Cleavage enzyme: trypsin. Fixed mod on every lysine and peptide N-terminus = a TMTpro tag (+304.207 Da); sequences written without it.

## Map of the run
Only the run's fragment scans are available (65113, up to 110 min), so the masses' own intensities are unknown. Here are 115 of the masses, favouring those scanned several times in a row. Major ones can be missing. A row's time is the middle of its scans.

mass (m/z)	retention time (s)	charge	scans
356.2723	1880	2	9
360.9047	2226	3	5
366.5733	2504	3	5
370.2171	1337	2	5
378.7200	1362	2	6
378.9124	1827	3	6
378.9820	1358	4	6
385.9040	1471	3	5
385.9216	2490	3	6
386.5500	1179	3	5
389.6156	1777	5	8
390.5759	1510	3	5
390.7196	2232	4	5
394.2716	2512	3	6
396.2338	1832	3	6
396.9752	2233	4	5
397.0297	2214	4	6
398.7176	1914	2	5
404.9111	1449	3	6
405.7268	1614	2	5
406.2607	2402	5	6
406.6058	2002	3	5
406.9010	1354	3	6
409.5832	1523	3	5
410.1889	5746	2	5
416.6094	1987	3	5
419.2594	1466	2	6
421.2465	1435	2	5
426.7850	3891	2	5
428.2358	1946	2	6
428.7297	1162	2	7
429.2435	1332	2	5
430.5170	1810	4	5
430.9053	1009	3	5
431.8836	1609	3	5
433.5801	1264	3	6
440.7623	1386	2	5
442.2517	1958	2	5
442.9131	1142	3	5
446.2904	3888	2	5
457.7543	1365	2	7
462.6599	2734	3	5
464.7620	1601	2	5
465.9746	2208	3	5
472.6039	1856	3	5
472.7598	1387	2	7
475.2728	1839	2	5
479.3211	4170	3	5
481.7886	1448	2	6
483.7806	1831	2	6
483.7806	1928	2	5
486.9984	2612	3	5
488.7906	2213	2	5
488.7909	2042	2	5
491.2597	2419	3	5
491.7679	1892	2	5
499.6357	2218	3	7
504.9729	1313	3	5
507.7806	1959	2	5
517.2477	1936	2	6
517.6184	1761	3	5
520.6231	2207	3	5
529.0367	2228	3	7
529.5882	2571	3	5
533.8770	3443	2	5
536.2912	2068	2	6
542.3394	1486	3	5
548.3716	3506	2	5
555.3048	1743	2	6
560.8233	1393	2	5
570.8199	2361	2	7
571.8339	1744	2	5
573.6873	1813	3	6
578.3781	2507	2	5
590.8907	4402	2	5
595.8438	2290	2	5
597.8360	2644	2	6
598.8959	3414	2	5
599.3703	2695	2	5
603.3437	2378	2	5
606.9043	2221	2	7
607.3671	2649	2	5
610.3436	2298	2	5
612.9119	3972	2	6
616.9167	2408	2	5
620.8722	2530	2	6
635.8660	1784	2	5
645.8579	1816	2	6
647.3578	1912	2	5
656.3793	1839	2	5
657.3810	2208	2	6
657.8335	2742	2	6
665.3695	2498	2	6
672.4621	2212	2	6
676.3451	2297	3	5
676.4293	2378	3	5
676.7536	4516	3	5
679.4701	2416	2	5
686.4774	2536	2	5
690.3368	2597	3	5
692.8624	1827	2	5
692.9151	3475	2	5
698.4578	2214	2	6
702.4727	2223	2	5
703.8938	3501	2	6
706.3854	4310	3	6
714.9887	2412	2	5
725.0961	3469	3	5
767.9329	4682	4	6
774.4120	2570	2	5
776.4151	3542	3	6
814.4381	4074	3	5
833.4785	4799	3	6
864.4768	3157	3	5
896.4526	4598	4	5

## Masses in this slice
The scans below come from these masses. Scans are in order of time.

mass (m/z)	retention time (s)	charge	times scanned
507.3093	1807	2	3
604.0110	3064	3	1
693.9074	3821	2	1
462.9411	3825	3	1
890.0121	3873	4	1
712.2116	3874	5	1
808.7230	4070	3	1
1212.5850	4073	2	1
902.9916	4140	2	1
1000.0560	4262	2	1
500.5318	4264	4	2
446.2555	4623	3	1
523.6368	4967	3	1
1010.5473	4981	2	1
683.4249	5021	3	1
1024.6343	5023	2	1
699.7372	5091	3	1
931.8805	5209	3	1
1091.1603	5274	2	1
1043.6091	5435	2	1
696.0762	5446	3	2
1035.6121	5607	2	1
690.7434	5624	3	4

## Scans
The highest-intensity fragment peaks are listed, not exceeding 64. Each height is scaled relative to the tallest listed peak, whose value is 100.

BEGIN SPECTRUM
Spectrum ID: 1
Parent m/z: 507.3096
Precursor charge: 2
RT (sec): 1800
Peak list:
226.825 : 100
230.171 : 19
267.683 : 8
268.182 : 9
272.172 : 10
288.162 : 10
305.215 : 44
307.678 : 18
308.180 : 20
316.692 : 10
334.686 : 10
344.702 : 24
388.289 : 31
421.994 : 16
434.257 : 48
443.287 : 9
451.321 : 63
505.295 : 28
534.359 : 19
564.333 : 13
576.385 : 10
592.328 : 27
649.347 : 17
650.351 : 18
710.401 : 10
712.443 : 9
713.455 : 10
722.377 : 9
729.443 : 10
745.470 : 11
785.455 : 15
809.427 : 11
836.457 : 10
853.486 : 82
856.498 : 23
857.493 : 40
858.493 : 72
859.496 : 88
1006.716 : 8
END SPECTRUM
Proposed peptides: unassigned

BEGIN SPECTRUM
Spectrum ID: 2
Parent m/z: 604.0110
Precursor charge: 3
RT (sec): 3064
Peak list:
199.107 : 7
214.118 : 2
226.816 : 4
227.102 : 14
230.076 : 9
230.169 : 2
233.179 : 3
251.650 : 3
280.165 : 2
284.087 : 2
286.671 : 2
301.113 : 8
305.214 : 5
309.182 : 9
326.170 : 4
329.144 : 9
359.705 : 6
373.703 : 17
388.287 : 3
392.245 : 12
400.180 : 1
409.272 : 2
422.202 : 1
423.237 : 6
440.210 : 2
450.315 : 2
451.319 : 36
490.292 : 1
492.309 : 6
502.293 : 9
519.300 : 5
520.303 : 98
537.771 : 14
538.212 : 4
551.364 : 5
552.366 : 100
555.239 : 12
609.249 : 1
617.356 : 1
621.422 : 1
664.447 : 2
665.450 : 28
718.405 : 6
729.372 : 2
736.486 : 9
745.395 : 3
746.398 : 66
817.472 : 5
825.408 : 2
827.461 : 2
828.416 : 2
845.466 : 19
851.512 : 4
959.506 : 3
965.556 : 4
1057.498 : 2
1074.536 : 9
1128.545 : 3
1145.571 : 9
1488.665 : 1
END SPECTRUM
Proposed peptides:
#1 SQPEVNDAITK | 99%
Ion assignments:
552.366 → y2+
520.303 → b2+
746.398 → b4+
451.319 → y1+
665.450 → y3+
845.466 → b5+
227.102 → internal PE
555.239 → internal PEVND
392.245 → b1+
502.293 → b2-H2O+
1074.536 → b7+
329.144 → internal VND
736.486 → y4+
230.076 → internal ND
1145.571 → b8+
301.113 → internal NDA
199.107 → internal PE-CO
492.309 → a2+
718.405 → a4+
305.214 → tag ion
817.472 → a5+
851.512 → y5+
326.170 → internal PEV
965.556 → y6+
959.506 → b6+
1128.545 → b8-NH3+
729.372 → b4-NH3+
440.210 → internal PEVN
214.118 → internal VN
827.461 → b5-H2O+
400.180 → internal VNDA
617.356 → b3+

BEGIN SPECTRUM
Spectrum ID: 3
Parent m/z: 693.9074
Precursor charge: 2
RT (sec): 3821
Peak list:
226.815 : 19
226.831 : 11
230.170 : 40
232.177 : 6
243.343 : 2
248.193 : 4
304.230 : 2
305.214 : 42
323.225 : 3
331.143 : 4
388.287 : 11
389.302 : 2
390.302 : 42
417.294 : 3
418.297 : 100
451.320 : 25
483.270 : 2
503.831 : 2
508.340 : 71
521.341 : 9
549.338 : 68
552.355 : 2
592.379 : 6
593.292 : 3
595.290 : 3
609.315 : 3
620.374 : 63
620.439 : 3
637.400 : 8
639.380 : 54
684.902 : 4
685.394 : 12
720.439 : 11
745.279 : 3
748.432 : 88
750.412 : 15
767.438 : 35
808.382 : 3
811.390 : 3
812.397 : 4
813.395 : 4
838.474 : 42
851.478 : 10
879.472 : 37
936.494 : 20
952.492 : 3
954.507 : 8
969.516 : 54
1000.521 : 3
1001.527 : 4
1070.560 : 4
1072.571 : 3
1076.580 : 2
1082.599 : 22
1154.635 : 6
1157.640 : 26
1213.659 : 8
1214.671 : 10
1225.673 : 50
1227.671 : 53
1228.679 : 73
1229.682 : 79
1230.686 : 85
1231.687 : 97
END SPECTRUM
Proposed peptides:
#1 LMAQMGK | 99%
Ion assignments:
418.297 → b1+
748.432 → b4+
508.340 → y2+
549.338 → b2+
620.374 → b3+
639.380 → y3+
969.516 → y6+
838.474 → y5+
390.302 → a1+
305.214 → tag ion
879.472 → b5+
767.438 → y4+
451.320 → y1+
936.494 → b6+
750.412 → y4-NH3+
685.394 → parent-NH3++
720.439 → a4+
851.478 → a5+
521.341 → a2+
592.379 → a3+
331.143 → internal MAQ
684.902 → parent-H2O++
952.492 → y6-NH3+

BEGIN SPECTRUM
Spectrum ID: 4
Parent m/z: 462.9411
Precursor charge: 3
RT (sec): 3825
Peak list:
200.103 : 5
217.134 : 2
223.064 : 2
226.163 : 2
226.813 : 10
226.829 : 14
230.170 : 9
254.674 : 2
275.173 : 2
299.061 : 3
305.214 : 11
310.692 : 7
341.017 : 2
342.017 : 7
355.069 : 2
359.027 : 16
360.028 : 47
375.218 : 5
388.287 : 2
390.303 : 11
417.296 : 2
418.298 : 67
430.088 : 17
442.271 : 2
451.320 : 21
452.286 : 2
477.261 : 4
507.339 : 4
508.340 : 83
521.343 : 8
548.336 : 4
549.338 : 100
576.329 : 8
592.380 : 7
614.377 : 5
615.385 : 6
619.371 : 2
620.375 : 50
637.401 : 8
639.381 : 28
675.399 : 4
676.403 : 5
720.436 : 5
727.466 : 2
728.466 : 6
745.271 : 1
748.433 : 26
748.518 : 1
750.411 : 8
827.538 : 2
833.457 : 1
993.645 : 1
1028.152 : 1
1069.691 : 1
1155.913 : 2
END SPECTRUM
Same neutral mass as scan 3, at another charge and at about the same time. Recurring here: scan 3's b1+, b2+, b3+, b4+, y1+, y2+ and y3+.
Proposed peptides:
#1 LMAQMGK | 99%
Ion assignments:
549.338 → b2+
508.340 → y2+
418.298 → b1+
620.375 → b3+
639.381 → y3+
748.433 → b4+
451.320 → y1+
305.214 → tag ion
390.303 → a1+
750.411 → y4-NH3+
521.343 → a2+
592.380 → a3+
720.436 → a4+
200.103 → internal AQ
226.163 → y1++
254.674 → y2++

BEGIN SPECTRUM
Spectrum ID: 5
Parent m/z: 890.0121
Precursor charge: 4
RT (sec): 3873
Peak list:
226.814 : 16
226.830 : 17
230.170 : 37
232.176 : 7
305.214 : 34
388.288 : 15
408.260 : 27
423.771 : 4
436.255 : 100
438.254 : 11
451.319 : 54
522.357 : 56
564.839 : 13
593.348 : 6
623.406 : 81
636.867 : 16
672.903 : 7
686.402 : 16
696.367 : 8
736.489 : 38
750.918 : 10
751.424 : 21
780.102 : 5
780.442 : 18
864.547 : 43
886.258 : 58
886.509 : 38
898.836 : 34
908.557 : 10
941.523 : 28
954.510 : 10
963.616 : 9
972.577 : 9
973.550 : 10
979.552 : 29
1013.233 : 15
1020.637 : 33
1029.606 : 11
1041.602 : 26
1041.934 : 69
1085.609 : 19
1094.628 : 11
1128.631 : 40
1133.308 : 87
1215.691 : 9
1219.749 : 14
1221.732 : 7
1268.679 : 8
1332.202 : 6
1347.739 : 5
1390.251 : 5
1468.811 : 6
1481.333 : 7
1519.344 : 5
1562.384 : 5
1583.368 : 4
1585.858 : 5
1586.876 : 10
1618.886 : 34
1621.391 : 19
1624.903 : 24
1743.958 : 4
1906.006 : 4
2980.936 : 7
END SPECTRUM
Proposed peptides:
#1 MPYKGSVENGAYKAQGVQLTAK | 99%
Ion assignments:
436.255 → b1+
623.406 → y3+
522.357 → y2+
451.319 → y1+
864.547 → y5+
736.489 → y4+
305.214 → tag ion
1020.637 → y7+
408.260 → a1+
686.402 → b7++
636.867 → b6++
564.839 → b4++
750.918 → b8++
963.616 → y6+
696.367 → b3+
593.348 → b5++
780.102 → b13+++
423.771 → y5-H2O++
1906.006 → b12+

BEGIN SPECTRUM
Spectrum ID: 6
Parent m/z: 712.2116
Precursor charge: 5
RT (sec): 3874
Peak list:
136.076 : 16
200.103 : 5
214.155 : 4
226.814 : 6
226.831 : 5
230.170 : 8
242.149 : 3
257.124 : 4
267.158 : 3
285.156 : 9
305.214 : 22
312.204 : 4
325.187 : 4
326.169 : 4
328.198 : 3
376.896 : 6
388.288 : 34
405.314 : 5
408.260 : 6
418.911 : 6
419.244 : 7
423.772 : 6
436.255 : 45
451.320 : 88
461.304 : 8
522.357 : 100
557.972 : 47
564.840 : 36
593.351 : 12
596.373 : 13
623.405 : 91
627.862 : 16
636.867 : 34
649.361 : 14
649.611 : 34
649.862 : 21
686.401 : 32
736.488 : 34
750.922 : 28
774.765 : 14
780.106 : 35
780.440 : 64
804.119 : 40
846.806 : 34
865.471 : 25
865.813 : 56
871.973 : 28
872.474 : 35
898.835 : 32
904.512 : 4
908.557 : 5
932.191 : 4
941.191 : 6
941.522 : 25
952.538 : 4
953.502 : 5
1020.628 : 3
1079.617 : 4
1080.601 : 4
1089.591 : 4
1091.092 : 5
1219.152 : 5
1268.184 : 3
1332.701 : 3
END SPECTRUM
Same neutral mass as scan 5, in a different charge state and at about the same time. Shared peaks include that scan's b7++, b8++, b13+++, y1+, y2+, y3+, y4+ and y7+.
Proposed peptides:
#1 MPYKGSVENGAYKAQGVQLTAK | 99%
Ion assignments:
522.357 → y2+
623.405 → y3+
451.320 → y1+
780.440 → b13+++ isotope
865.813 → b16+++ isotope
436.255 → b1+
564.840 → b4++
872.474 → b11++ isotope
780.106 → b13+++
736.488 → y4+
636.867 → b6++
686.401 → b7++
750.922 → b8++
871.973 → b11++
865.471 → b16+++
305.214 → tag ion
136.076 → imm. Y
627.862 → b6-H2O++
596.373 → internal YK
593.351 → b5++
285.156 → internal QGV
941.191 → b18+++
423.772 → y5-H2O++
408.260 → a1+
200.103 → internal AQ
953.502 → b12++
214.155 → internal QL-CO
257.124 → internal AQG
312.204 → y3++
242.149 → internal QL
1020.628 → y7+

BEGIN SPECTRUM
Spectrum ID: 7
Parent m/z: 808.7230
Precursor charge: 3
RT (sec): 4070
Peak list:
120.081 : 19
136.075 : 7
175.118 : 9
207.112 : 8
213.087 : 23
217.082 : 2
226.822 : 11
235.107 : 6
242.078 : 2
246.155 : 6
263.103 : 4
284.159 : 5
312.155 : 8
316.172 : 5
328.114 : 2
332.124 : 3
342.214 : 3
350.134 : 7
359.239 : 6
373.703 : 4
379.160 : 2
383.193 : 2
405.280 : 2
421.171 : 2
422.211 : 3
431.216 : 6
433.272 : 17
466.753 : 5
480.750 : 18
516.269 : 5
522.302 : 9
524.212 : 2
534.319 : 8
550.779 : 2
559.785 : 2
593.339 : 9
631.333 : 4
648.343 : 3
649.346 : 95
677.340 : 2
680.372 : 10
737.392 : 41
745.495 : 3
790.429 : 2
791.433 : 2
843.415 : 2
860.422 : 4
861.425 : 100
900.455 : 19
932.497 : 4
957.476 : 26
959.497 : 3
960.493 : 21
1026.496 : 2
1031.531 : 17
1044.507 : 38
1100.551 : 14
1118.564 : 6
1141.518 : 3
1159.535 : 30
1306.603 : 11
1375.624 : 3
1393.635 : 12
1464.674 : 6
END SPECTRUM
Proposed peptides:
#1 QTDPDVASFDSGYGSAYLAR | 99%
Ion assignments:
861.425 → b5+
649.346 → b3+
737.392 → y7+
1044.507 → y10+
1159.535 → y11+
957.476 → y9+
213.087 → internal DP
960.493 → b6+
120.081 → imm. F
900.455 → y8+
1031.531 → b7+
433.272 → b1+
1100.551 → b8-H2O+
1393.635 → y13+
1306.603 → y12+
680.372 → y6+
175.118 → y1+
593.339 → y5+
522.302 → y4+
534.319 → b2+
207.112 → internal SF-CO
312.155 → internal PDV
350.134 → internal SFD
136.075 → imm. Y
1118.564 → b8+
235.107 → internal SF
359.239 → y3+
1464.674 → y14+
246.155 → y2+
263.103 → internal FD
932.497 → a6+
631.333 → b3-H2O+
1141.518 → y11-H2O+
332.124 → internal SFD-H2O
342.214 → y3-NH3+
1375.624 → y13-H2O+
383.193 → internal PDVA
328.114 → internal DPD
379.160 → internal YGSA
421.171 → internal ASFD
217.082 → internal TD
405.280 → a1+
1026.496 → y10-H2O+
843.415 → b5-H2O+

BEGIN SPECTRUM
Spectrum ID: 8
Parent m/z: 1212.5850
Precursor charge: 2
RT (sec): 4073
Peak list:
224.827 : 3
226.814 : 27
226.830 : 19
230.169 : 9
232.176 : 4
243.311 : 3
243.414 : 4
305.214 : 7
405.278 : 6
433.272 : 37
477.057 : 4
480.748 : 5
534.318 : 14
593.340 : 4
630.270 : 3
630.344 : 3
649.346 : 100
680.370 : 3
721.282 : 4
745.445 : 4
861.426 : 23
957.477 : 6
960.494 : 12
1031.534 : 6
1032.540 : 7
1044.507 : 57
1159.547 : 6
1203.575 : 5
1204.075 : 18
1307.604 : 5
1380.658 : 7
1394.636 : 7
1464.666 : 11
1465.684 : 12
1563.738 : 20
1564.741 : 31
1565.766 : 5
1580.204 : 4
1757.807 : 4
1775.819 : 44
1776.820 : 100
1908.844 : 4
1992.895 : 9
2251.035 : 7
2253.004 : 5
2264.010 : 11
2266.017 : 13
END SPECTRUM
Same neutral mass as scan 7, in a different charge state and at about the same time. Shared peaks include scan 7's b5+, b6+, b7+, y5+, y6+, y9+, y10+ and y14+.
Proposed peptides:
#1 QTDPDVASFDSGYGSAYLAR | 99%
Ion assignments:
649.346 → b3+
1044.507 → y10+
1775.819 → y17+
433.272 → b1+
1564.741 → y15+ isotope
861.426 → b5+
1563.738 → y15+
1204.075 → parent-NH3++
534.318 → b2+
960.494 → b6+
1464.666 → y14+
305.214 → tag ion
1380.658 → b10+
1032.540 → b7+ isotope
957.477 → y9+
405.278 → a1+
1031.534 → b7+
1203.575 → parent-H2O++
593.340 → y5+
1757.807 → y17-H2O+
680.370 → y6+

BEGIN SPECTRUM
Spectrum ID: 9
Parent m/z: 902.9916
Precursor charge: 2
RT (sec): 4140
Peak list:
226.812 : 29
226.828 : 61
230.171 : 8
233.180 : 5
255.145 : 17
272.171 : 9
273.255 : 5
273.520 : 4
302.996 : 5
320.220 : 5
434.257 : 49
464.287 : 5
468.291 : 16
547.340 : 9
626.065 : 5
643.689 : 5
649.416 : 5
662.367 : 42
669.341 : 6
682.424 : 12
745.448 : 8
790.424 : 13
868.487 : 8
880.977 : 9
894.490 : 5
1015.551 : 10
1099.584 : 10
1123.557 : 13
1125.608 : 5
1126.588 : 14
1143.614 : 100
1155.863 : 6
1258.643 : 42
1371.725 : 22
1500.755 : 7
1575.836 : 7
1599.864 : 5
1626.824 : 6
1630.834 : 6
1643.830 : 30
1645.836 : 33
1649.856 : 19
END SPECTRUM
Proposed peptides:
#1 EIN(deam)QFGEITPVPR | 99%
Ion assignments:
1143.614 → y10+
434.257 → b1+
1258.643 → y11+
662.367 → b3+
1371.725 → y12+
255.145 → y2-NH3+
468.291 → y4+
1126.588 → y10-NH3+
790.424 → b4+
1123.557 → b7+
682.424 → y6+
1015.551 → y9+
547.340 → b2+
272.171 → y2+
868.487 → y8+
1125.608 → y10-H2O+

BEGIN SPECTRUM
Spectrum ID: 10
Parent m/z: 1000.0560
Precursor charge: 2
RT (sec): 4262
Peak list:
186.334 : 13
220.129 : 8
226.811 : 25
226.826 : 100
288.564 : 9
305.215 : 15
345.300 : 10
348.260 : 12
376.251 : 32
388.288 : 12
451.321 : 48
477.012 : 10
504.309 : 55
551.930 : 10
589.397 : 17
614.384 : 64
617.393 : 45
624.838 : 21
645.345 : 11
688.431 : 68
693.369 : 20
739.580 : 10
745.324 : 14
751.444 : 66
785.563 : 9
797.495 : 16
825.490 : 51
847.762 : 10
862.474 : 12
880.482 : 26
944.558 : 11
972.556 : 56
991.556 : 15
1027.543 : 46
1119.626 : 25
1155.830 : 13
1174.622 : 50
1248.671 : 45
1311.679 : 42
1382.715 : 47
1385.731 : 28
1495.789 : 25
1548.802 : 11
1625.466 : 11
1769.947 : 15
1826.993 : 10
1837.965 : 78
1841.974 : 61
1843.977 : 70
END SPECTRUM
Proposed peptides:
#1 AQIAHFFEHYK | 99%
Ion assignments:
688.431 → b4+
751.444 → y3+
614.384 → y2+
972.556 → b6+
504.309 → b2+
825.490 → b5+
1174.622 → y6+
451.321 → y1+
1382.715 → y8+
1027.543 → y5+
617.393 → b3+
1248.671 → b8+
1311.679 → y7+
376.251 → b1+
1385.731 → b9+
880.482 → y4+
1495.789 → y9+
1119.626 → b7+
624.838 → b8++
693.369 → b9++
589.397 → a3+
797.495 → a5+
305.215 → tag ion
862.474 → y4-H2O+
348.260 → a1+
1548.802 → b10+
944.558 → a6+

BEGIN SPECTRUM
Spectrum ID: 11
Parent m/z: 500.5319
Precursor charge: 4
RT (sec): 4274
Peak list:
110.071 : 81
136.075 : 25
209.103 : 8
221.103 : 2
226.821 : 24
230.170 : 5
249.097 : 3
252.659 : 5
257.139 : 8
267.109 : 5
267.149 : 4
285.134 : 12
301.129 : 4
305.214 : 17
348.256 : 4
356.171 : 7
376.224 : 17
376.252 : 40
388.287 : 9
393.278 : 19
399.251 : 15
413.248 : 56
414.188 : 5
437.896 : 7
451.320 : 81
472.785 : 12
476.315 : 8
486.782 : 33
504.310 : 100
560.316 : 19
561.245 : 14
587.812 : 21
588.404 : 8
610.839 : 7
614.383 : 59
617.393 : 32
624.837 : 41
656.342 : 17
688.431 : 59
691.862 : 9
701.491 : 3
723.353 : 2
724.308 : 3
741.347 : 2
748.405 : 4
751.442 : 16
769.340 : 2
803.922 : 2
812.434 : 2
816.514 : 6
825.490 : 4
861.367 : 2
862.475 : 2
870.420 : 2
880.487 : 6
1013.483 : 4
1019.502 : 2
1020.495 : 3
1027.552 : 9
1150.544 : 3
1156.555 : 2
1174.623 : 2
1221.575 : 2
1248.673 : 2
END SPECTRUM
The same neutral mass as scan 10, at another charge and at about the same time. The peaks in common include that scan's b8+, b8++, y1+, y2+, y3+, y4+, y5+ and y6+.
Proposed peptides:
#1 AQIAHFFEHYK | 99%
Ion assignments:
504.310 → b2+
110.071 → imm. H
451.320 → y1+
614.383 → y2+
688.431 → b4+
413.248 → b5++
624.837 → b8++
376.252 → b1+
486.782 → b6++
617.393 → b3+
136.075 → imm. Y
587.812 → y6++
560.316 → b7++
305.214 → tag ion
376.224 → y3++
656.342 → y7++
751.442 → y3+
561.245 → internal HFFE
285.134 → internal HF
691.862 → y8++
1027.552 → y5+
257.139 → internal HF-CO
476.315 → a2+
209.103 → internal AH
356.171 → internal AHF
437.896 → y7+++
880.487 → y4+
267.109 → internal EH
348.256 → a1+
825.490 → b5+
748.405 → y9++
301.129 → internal HY
249.097 → internal EH-H2O
1248.673 → b8+
1174.623 → y6+
812.434 → y10++
862.475 → y4-H2O+
803.922 → y10-NH3++

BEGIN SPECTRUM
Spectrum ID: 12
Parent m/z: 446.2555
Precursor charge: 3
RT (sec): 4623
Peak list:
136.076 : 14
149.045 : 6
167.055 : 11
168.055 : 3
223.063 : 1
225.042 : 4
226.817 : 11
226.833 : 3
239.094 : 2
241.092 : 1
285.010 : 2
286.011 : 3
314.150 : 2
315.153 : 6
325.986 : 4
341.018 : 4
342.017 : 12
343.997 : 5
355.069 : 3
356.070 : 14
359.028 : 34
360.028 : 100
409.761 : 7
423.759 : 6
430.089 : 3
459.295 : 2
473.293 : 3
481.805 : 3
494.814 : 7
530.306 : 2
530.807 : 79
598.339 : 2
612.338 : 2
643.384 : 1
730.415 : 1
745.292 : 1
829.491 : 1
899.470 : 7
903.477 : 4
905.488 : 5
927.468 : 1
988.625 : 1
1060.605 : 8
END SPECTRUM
Proposed peptides: no confident match

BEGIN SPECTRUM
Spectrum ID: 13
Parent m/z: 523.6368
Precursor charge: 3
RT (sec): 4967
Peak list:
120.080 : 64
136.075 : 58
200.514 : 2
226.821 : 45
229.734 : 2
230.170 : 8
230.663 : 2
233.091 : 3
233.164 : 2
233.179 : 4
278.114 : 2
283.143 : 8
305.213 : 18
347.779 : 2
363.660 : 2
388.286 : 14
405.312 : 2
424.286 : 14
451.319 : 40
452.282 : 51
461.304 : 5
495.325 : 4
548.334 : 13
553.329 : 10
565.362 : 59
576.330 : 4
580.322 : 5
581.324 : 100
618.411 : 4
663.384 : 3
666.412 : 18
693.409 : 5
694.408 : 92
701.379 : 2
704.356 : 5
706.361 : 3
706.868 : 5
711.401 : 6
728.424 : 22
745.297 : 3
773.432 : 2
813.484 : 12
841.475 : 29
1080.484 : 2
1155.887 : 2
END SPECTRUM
Proposed peptides:
#1 FELFYNK | 98%
Ion assignments:
581.324 → b2+
694.408 → b3+
120.080 → imm. F
565.362 → y2+
136.075 → imm. Y
452.282 → b1+
451.319 → y1+
841.475 → b4+
728.424 → y3+
666.412 → a3+
305.213 → tag ion
424.286 → a1+
548.334 → y2-NH3+
813.484 → a4+
553.329 → a2+
711.401 → y3-NH3+
278.114 → internal YN

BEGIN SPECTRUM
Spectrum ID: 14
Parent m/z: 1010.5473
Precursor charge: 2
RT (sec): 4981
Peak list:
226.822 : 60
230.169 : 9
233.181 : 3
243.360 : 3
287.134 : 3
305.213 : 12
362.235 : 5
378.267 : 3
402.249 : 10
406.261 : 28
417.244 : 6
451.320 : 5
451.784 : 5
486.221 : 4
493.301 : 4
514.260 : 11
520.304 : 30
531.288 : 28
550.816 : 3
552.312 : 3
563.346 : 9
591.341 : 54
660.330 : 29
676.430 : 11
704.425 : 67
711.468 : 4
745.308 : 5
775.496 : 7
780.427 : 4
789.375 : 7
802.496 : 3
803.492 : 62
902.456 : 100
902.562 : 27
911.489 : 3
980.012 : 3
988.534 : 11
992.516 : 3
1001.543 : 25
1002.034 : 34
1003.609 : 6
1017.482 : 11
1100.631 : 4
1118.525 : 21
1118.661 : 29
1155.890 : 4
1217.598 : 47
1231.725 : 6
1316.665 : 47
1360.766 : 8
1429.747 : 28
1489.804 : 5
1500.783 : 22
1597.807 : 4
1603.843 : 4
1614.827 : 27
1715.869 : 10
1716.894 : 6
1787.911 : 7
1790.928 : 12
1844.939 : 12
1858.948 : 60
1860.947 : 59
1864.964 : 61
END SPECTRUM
Proposed peptides:
#1 TNALVVTDIEENLER | 99%
Ion assignments:
902.456 → y7+
704.425 → b4+
803.492 → b5+
591.341 → b3+
1316.665 → y11+
1217.598 → y10+
1002.034 → parent-NH3++
520.304 → b2+
660.330 → y5+
1429.747 → y12+
531.288 → y4+
406.261 → b1+
1614.827 → y14+
902.562 → b6+
1001.543 → parent-H2O++
1500.783 → y13+
1118.525 → y9+
305.213 → tag ion
676.430 → a4+
1017.482 → y8+
514.260 → y4-NH3+
563.346 → a3+
1360.766 → b10+
775.496 → a5+
789.375 → y6+
417.244 → y3+
1231.725 → b9+
1003.609 → b7+
1489.804 → b11+
486.221 → internal IEEN
1100.631 → b8-H2O+
1603.843 → b12+
1597.807 → y14-NH3+
378.267 → a1+
287.134 → y2-NH3+

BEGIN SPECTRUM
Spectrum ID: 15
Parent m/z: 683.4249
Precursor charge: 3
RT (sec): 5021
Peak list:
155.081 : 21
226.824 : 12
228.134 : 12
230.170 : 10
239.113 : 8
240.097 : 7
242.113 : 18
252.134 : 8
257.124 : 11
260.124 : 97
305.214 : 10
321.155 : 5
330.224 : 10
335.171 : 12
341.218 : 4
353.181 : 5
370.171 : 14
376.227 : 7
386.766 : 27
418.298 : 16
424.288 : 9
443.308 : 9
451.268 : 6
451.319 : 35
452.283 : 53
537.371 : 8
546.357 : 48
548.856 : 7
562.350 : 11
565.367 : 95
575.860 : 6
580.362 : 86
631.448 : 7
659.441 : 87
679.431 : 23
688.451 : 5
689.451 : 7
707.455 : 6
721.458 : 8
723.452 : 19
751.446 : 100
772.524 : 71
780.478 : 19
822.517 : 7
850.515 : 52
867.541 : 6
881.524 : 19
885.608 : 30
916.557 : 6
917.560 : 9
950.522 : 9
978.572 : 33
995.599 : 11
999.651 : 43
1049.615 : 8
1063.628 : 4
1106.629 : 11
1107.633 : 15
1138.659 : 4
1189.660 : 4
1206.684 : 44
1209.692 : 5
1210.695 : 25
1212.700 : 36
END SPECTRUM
Proposed peptides:
#1 LQIIINPATTVEK | 99%
Ion assignments:
659.441 → b3+
580.362 → y2+
772.524 → b4+
546.357 → b2+
999.651 → b6+
451.319 → y1+
885.608 → b5+
679.431 → y3+
881.524 → y5+
780.478 → y4+
418.298 → b1+
562.350 → y2-H2O+
305.214 → tag ion
1049.615 → y7+
631.448 → a3+
341.218 → internal IIN
Further peaks fit a co-eluting peptide: FIWVQQPGS, charge 2, m/z 683.38; its peaks: y3+ 260.124, b2+ 565.367, b3+ 751.446, b4+ 850.515, b5+ 978.572, b6+ 1106.629

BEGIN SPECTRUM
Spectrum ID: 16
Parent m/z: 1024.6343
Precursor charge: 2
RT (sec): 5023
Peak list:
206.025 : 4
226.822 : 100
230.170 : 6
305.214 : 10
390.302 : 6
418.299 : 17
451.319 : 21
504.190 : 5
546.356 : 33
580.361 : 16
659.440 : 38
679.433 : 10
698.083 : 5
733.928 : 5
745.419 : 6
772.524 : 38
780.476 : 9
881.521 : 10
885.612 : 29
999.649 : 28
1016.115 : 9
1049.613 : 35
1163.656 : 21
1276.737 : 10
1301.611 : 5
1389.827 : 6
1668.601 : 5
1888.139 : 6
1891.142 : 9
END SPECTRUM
Same neutral mass as scan 15, in a different charge state and at about the same time. Recurring here: that scan's b5+, b6+, y1+, y2+, y3+, y4+, y5+ and y7+.
Proposed peptides:
#1 LQIIINPATTVEK | 99%
Ion assignments:
772.524 → b4+
659.440 → b3+
1049.613 → y7+
546.356 → b2+
885.612 → b5+
999.649 → b6+
1163.656 → y8+
451.319 → y1+
418.299 → b1+
580.361 → y2+
1276.737 → y9+
305.214 → tag ion
881.521 → y5+
679.433 → y3+
1016.115 → parent-NH3++
780.476 → y4+
390.302 → a1+
1389.827 → y10+

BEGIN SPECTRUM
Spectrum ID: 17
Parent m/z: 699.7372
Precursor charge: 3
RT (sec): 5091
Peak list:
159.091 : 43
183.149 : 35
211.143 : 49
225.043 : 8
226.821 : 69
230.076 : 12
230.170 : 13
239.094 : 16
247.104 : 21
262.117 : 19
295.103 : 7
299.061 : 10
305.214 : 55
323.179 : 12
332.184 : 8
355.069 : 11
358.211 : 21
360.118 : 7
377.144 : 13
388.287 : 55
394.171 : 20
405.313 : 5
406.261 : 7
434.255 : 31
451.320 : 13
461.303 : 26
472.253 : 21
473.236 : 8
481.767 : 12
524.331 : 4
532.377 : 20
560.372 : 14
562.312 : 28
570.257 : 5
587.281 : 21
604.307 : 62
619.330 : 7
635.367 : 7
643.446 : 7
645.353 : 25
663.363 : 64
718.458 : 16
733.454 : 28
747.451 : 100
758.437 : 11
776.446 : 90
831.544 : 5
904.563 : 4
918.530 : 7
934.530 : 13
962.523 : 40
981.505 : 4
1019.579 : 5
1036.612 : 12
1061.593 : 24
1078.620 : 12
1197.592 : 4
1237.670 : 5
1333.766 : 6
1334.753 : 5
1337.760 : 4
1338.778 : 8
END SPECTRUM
Proposed peptides:
#1 EQTLWVKPLFNN | 99%
Ion assignments:
747.451 → b7++
776.446 → b4+
663.363 → b3+
604.307 → y5+
305.214 → tag ion
211.143 → internal PL
159.091 → imm. W
962.523 → b5+
183.149 → internal PL-CO
434.255 → b1+
562.312 → b2+
645.353 → b3-H2O+
1061.593 → b6+
587.281 → y5-NH3+
472.253 → internal PLFN
247.104 → y2+
358.211 → internal PLF
394.171 → y3+
532.377 → internal VK
262.117 → internal FN
718.458 → internal WVK
377.144 → y3-NH3+
934.530 → a5+
230.076 → y2-NH3+
1036.612 → y6+
758.437 → b4-H2O+
635.367 → a3+
643.446 → internal KPL
406.261 → a1+
831.544 → internal LWVK
1019.579 → y6-NH3+

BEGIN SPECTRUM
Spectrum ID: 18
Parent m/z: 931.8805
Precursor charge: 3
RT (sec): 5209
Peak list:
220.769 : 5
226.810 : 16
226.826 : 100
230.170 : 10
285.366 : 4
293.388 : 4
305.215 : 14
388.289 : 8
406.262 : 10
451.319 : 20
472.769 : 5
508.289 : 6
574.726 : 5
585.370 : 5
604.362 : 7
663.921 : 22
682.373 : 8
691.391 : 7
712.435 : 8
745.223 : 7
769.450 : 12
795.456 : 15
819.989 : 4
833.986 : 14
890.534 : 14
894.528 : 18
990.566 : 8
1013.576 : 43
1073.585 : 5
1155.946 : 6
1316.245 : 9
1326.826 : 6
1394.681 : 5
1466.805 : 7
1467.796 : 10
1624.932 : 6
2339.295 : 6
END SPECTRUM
Proposed peptides:
#1 TFELVKPDQLPFGFNK with an M+1 precursor | 99%
Ion assignments:
1013.576 → y6+
663.921 → b6++
451.319 → y1+
894.528 → b5+
795.456 → b4+
833.986 → b9++
305.215 → tag ion
890.534 → b10++
769.450 → y4+
1467.796 → y10+ isotope
406.262 → b1+
990.566 → y12-H2O++
682.373 → b3+
712.435 → y3+
1466.805 → y10+
1326.826 → b6+

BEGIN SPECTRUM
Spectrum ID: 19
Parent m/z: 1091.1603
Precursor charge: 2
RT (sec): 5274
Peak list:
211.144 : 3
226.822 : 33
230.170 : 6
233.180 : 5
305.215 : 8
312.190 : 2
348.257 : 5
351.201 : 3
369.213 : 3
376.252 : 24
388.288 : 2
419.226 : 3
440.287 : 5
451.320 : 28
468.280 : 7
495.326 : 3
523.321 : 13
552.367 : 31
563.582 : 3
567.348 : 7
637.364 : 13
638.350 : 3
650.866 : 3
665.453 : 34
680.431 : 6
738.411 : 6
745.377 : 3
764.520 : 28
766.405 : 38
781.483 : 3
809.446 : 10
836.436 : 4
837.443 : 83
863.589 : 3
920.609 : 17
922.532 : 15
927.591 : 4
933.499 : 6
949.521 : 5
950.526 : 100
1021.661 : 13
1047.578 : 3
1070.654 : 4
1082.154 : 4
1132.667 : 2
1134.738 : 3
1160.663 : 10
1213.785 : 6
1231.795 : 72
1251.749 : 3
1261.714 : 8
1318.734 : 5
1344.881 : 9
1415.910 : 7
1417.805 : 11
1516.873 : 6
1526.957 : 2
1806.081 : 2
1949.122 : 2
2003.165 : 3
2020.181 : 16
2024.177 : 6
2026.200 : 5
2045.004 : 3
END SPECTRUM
Proposed peptides:
#1 AFNEALPLTGVVLTK | 99%
Ion assignments:
950.526 → b6+
837.443 → b5+
1231.795 → y9+
766.405 → b4+
665.453 → y3+
552.367 → y2+
764.520 → y4+
451.320 → y1+
376.252 → b1+
920.609 → y6+
922.532 → a6+
1021.661 → y7+
523.321 → b2+
637.364 → b3+
1417.805 → b11+
809.446 → a5+
1160.663 → b8+
1344.881 → y10+
305.215 → tag ion
1261.714 → b9+
468.280 → internal PLTGV
567.348 → internal PLTGVV
1415.910 → y11+
1213.785 → y9-H2O+
1516.873 → b12+
933.499 → b6-NH3+
738.411 → a4+
1318.734 → b10+
348.257 → a1+
1082.154 → parent-H2O++
495.326 → a2+
863.589 → y5+
1134.738 → y8+
1047.578 → b7+
369.213 → internal PLTG
211.144 → internal LP
1806.081 → y14+
1526.957 → y12-H2O+
1132.667 → a8+
312.190 → internal PLT

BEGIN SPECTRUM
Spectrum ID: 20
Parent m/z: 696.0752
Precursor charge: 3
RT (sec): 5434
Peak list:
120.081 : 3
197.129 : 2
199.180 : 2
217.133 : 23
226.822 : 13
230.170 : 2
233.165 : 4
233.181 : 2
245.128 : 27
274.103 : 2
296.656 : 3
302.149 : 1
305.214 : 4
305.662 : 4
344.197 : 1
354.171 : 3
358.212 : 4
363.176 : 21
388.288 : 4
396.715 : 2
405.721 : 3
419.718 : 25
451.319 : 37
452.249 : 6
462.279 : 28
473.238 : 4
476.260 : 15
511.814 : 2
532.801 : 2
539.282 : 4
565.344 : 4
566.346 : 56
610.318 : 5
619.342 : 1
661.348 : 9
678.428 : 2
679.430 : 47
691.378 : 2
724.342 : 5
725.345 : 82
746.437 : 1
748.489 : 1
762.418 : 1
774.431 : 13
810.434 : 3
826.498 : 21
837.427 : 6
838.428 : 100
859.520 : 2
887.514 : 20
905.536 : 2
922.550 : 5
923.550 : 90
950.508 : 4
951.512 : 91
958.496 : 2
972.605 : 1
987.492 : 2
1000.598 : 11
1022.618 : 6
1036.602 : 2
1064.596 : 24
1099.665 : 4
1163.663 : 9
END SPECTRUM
Proposed peptides:
#1 M(ox)SADLLIVPFIDK | 99%
Ion assignments:
838.428 → b5+
951.512 → b6+
923.550 → y5+
725.345 → b4+
566.346 → y2+
679.430 → y3+
451.319 → y1+
462.279 → y5++
245.128 → internal PF
1064.596 → b7+
217.133 → internal PF-CO
826.498 → y4+
887.514 → b6-CH4SO+
774.431 → b5-CH4SO+
1000.598 → b7-CH4SO+
661.348 → b4-CH4SO+
1163.663 → b8+
1022.618 → y6+
452.249 → b1+
610.318 → b3+
305.214 → tag ion
358.212 → internal PFI
1099.665 → b8-CH4SO+
473.238 → internal PFID
539.282 → b2+
120.081 → imm. F
810.434 → a5+
905.536 → y5-H2O+
511.814 → y6++
197.129 → internal VP
1036.602 → a7+
274.103 → internal SAD
344.197 → internal VPF

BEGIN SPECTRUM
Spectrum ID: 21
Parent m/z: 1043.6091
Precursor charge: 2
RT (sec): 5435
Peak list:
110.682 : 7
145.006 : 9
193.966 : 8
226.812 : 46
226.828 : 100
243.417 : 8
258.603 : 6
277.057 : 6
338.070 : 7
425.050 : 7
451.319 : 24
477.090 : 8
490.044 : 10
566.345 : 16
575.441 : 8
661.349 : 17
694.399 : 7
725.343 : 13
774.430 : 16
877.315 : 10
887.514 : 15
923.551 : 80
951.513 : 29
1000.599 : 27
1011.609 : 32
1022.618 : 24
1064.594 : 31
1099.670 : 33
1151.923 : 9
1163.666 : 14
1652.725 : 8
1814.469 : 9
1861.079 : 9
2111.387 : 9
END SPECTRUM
The same neutral mass as scan 20, in a different charge state and at about the same time. The peaks in common include that scan's b4+, b6+, b7+, b8+, y1+, y2+, y5+ and y6+.
Proposed peptides:
#1 M(ox)SADLLIVPFIDK | 99%
Ion assignments:
923.551 → y5+
1099.670 → b8-CH4SO+
1011.609 → parent-CH4SO++
1064.594 → b7+
951.513 → b6+
1000.599 → b7-CH4SO+
451.319 → y1+
1022.618 → y6+
661.349 → b4-CH4SO+
774.430 → b5-CH4SO+
566.345 → y2+
887.514 → b6-CH4SO+
1163.666 → b8+
725.343 → b4+

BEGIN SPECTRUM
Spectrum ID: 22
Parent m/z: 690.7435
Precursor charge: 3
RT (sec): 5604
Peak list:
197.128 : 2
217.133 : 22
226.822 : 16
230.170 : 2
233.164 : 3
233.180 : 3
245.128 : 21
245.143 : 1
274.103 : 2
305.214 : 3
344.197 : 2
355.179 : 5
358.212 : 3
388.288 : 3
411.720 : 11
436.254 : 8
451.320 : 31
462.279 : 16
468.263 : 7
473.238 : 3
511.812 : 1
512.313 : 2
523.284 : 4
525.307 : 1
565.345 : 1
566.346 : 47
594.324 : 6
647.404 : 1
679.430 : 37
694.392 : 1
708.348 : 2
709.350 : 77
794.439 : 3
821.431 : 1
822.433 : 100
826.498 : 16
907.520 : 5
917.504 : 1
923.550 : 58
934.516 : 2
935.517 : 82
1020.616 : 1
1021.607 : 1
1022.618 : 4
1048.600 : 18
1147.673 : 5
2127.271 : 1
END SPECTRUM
Relative to scan 21, this peptide measures about 15.99 Da lighter. Shared peaks include scan 21's y1+, y2+, y5+ and y6+. Shifted by that mass: scan 21's b4+ to 709.350, b6+ to 935.517, b7+ to 1048.600, b8+ to 1147.673.
Proposed peptides:
#1 MSADLLIVPFIDK | 99%
Ion assignments:
822.433 → b5+
935.517 → b6+
709.350 → b4+
923.550 → y5+
566.346 → y2+
679.430 → y3+
451.320 → y1+
217.133 → internal PF-CO
245.128 → internal PF
1048.600 → b7+
462.279 → y5++
826.498 → y4+
436.254 → b1+
594.324 → b3+
907.520 → a6+
1147.673 → b8+
1022.618 → y6+
523.284 → b2+
794.439 → a5+
473.238 → internal PFID
305.214 → tag ion
358.212 → internal PFI
197.128 → internal VP
512.313 → y6++ isotope
344.197 → internal VPF
274.103 → internal SAD
511.812 → y6++
917.504 → b6-H2O+

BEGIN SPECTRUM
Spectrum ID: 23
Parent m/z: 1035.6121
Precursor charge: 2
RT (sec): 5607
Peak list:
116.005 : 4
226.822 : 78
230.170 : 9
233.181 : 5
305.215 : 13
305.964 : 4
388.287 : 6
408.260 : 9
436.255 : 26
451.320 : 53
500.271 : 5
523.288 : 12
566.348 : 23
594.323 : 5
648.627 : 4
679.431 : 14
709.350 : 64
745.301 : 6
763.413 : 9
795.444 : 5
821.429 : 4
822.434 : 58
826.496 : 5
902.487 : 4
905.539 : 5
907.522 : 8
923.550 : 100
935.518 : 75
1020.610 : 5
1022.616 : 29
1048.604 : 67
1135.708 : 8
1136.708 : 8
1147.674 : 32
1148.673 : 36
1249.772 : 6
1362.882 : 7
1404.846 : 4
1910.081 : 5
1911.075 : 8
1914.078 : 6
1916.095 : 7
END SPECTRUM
The same neutral mass as scan 22, in a different charge state and at about the same time. Recurring here: that scan's b7+, b8+, y1+, y2+, y3+, y4+, y5+ and y6+.
Proposed peptides:
#1 MSADLLIVPFIDK | 99%
Ion assignments:
923.550 → y5+
935.518 → b6+
1048.604 → b7+
709.350 → b4+
822.434 → b5+
451.320 → y1+
1148.673 → b8+ isotope
1147.674 → b8+
1022.616 → y6+
436.255 → b1+
566.348 → y2+
679.431 → y3+
305.215 → tag ion
523.288 → b2+
408.260 → a1+
1136.708 → y7+ isotope
1135.708 → y7+
907.522 → a6+
594.323 → b3+
1020.610 → a7+
826.496 → y4+
905.539 → y5-H2O+

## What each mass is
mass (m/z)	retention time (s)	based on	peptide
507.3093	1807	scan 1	not assigned
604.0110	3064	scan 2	SQPEVNDAITK
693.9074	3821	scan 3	LMAQMGK
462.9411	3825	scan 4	LMAQMGK
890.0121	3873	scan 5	MPYKGSVENGAYKAQGVQLTAK
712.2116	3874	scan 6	MPYKGSVENGAYKAQGVQLTAK
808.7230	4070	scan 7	QTDPDVASFDSGYGSAYLAR
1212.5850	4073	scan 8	QTDPDVASFDSGYGSAYLAR
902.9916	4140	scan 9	EIN(deam)QFGEITPVPR
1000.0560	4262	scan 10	AQIAHFFEHYK
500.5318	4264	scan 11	AQIAHFFEHYK
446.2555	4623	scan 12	not assigned
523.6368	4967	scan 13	FELFYNK
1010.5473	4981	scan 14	TNALVVTDIEENLER
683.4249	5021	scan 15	LQIIINPATTVEK
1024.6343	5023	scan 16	LQIIINPATTVEK
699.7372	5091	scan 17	EQTLWVKPLFNN
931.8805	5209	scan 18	TFELVKPDQLPFGFNK with an M+1 precursor
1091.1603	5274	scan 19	AFNEALPLTGVVLTK
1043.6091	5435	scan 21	M(ox)SADLLIVPFIDK
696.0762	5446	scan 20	M(ox)SADLLIVPFIDK
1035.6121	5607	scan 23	MSADLLIVPFIDK
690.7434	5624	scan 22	MSADLLIVPFIDK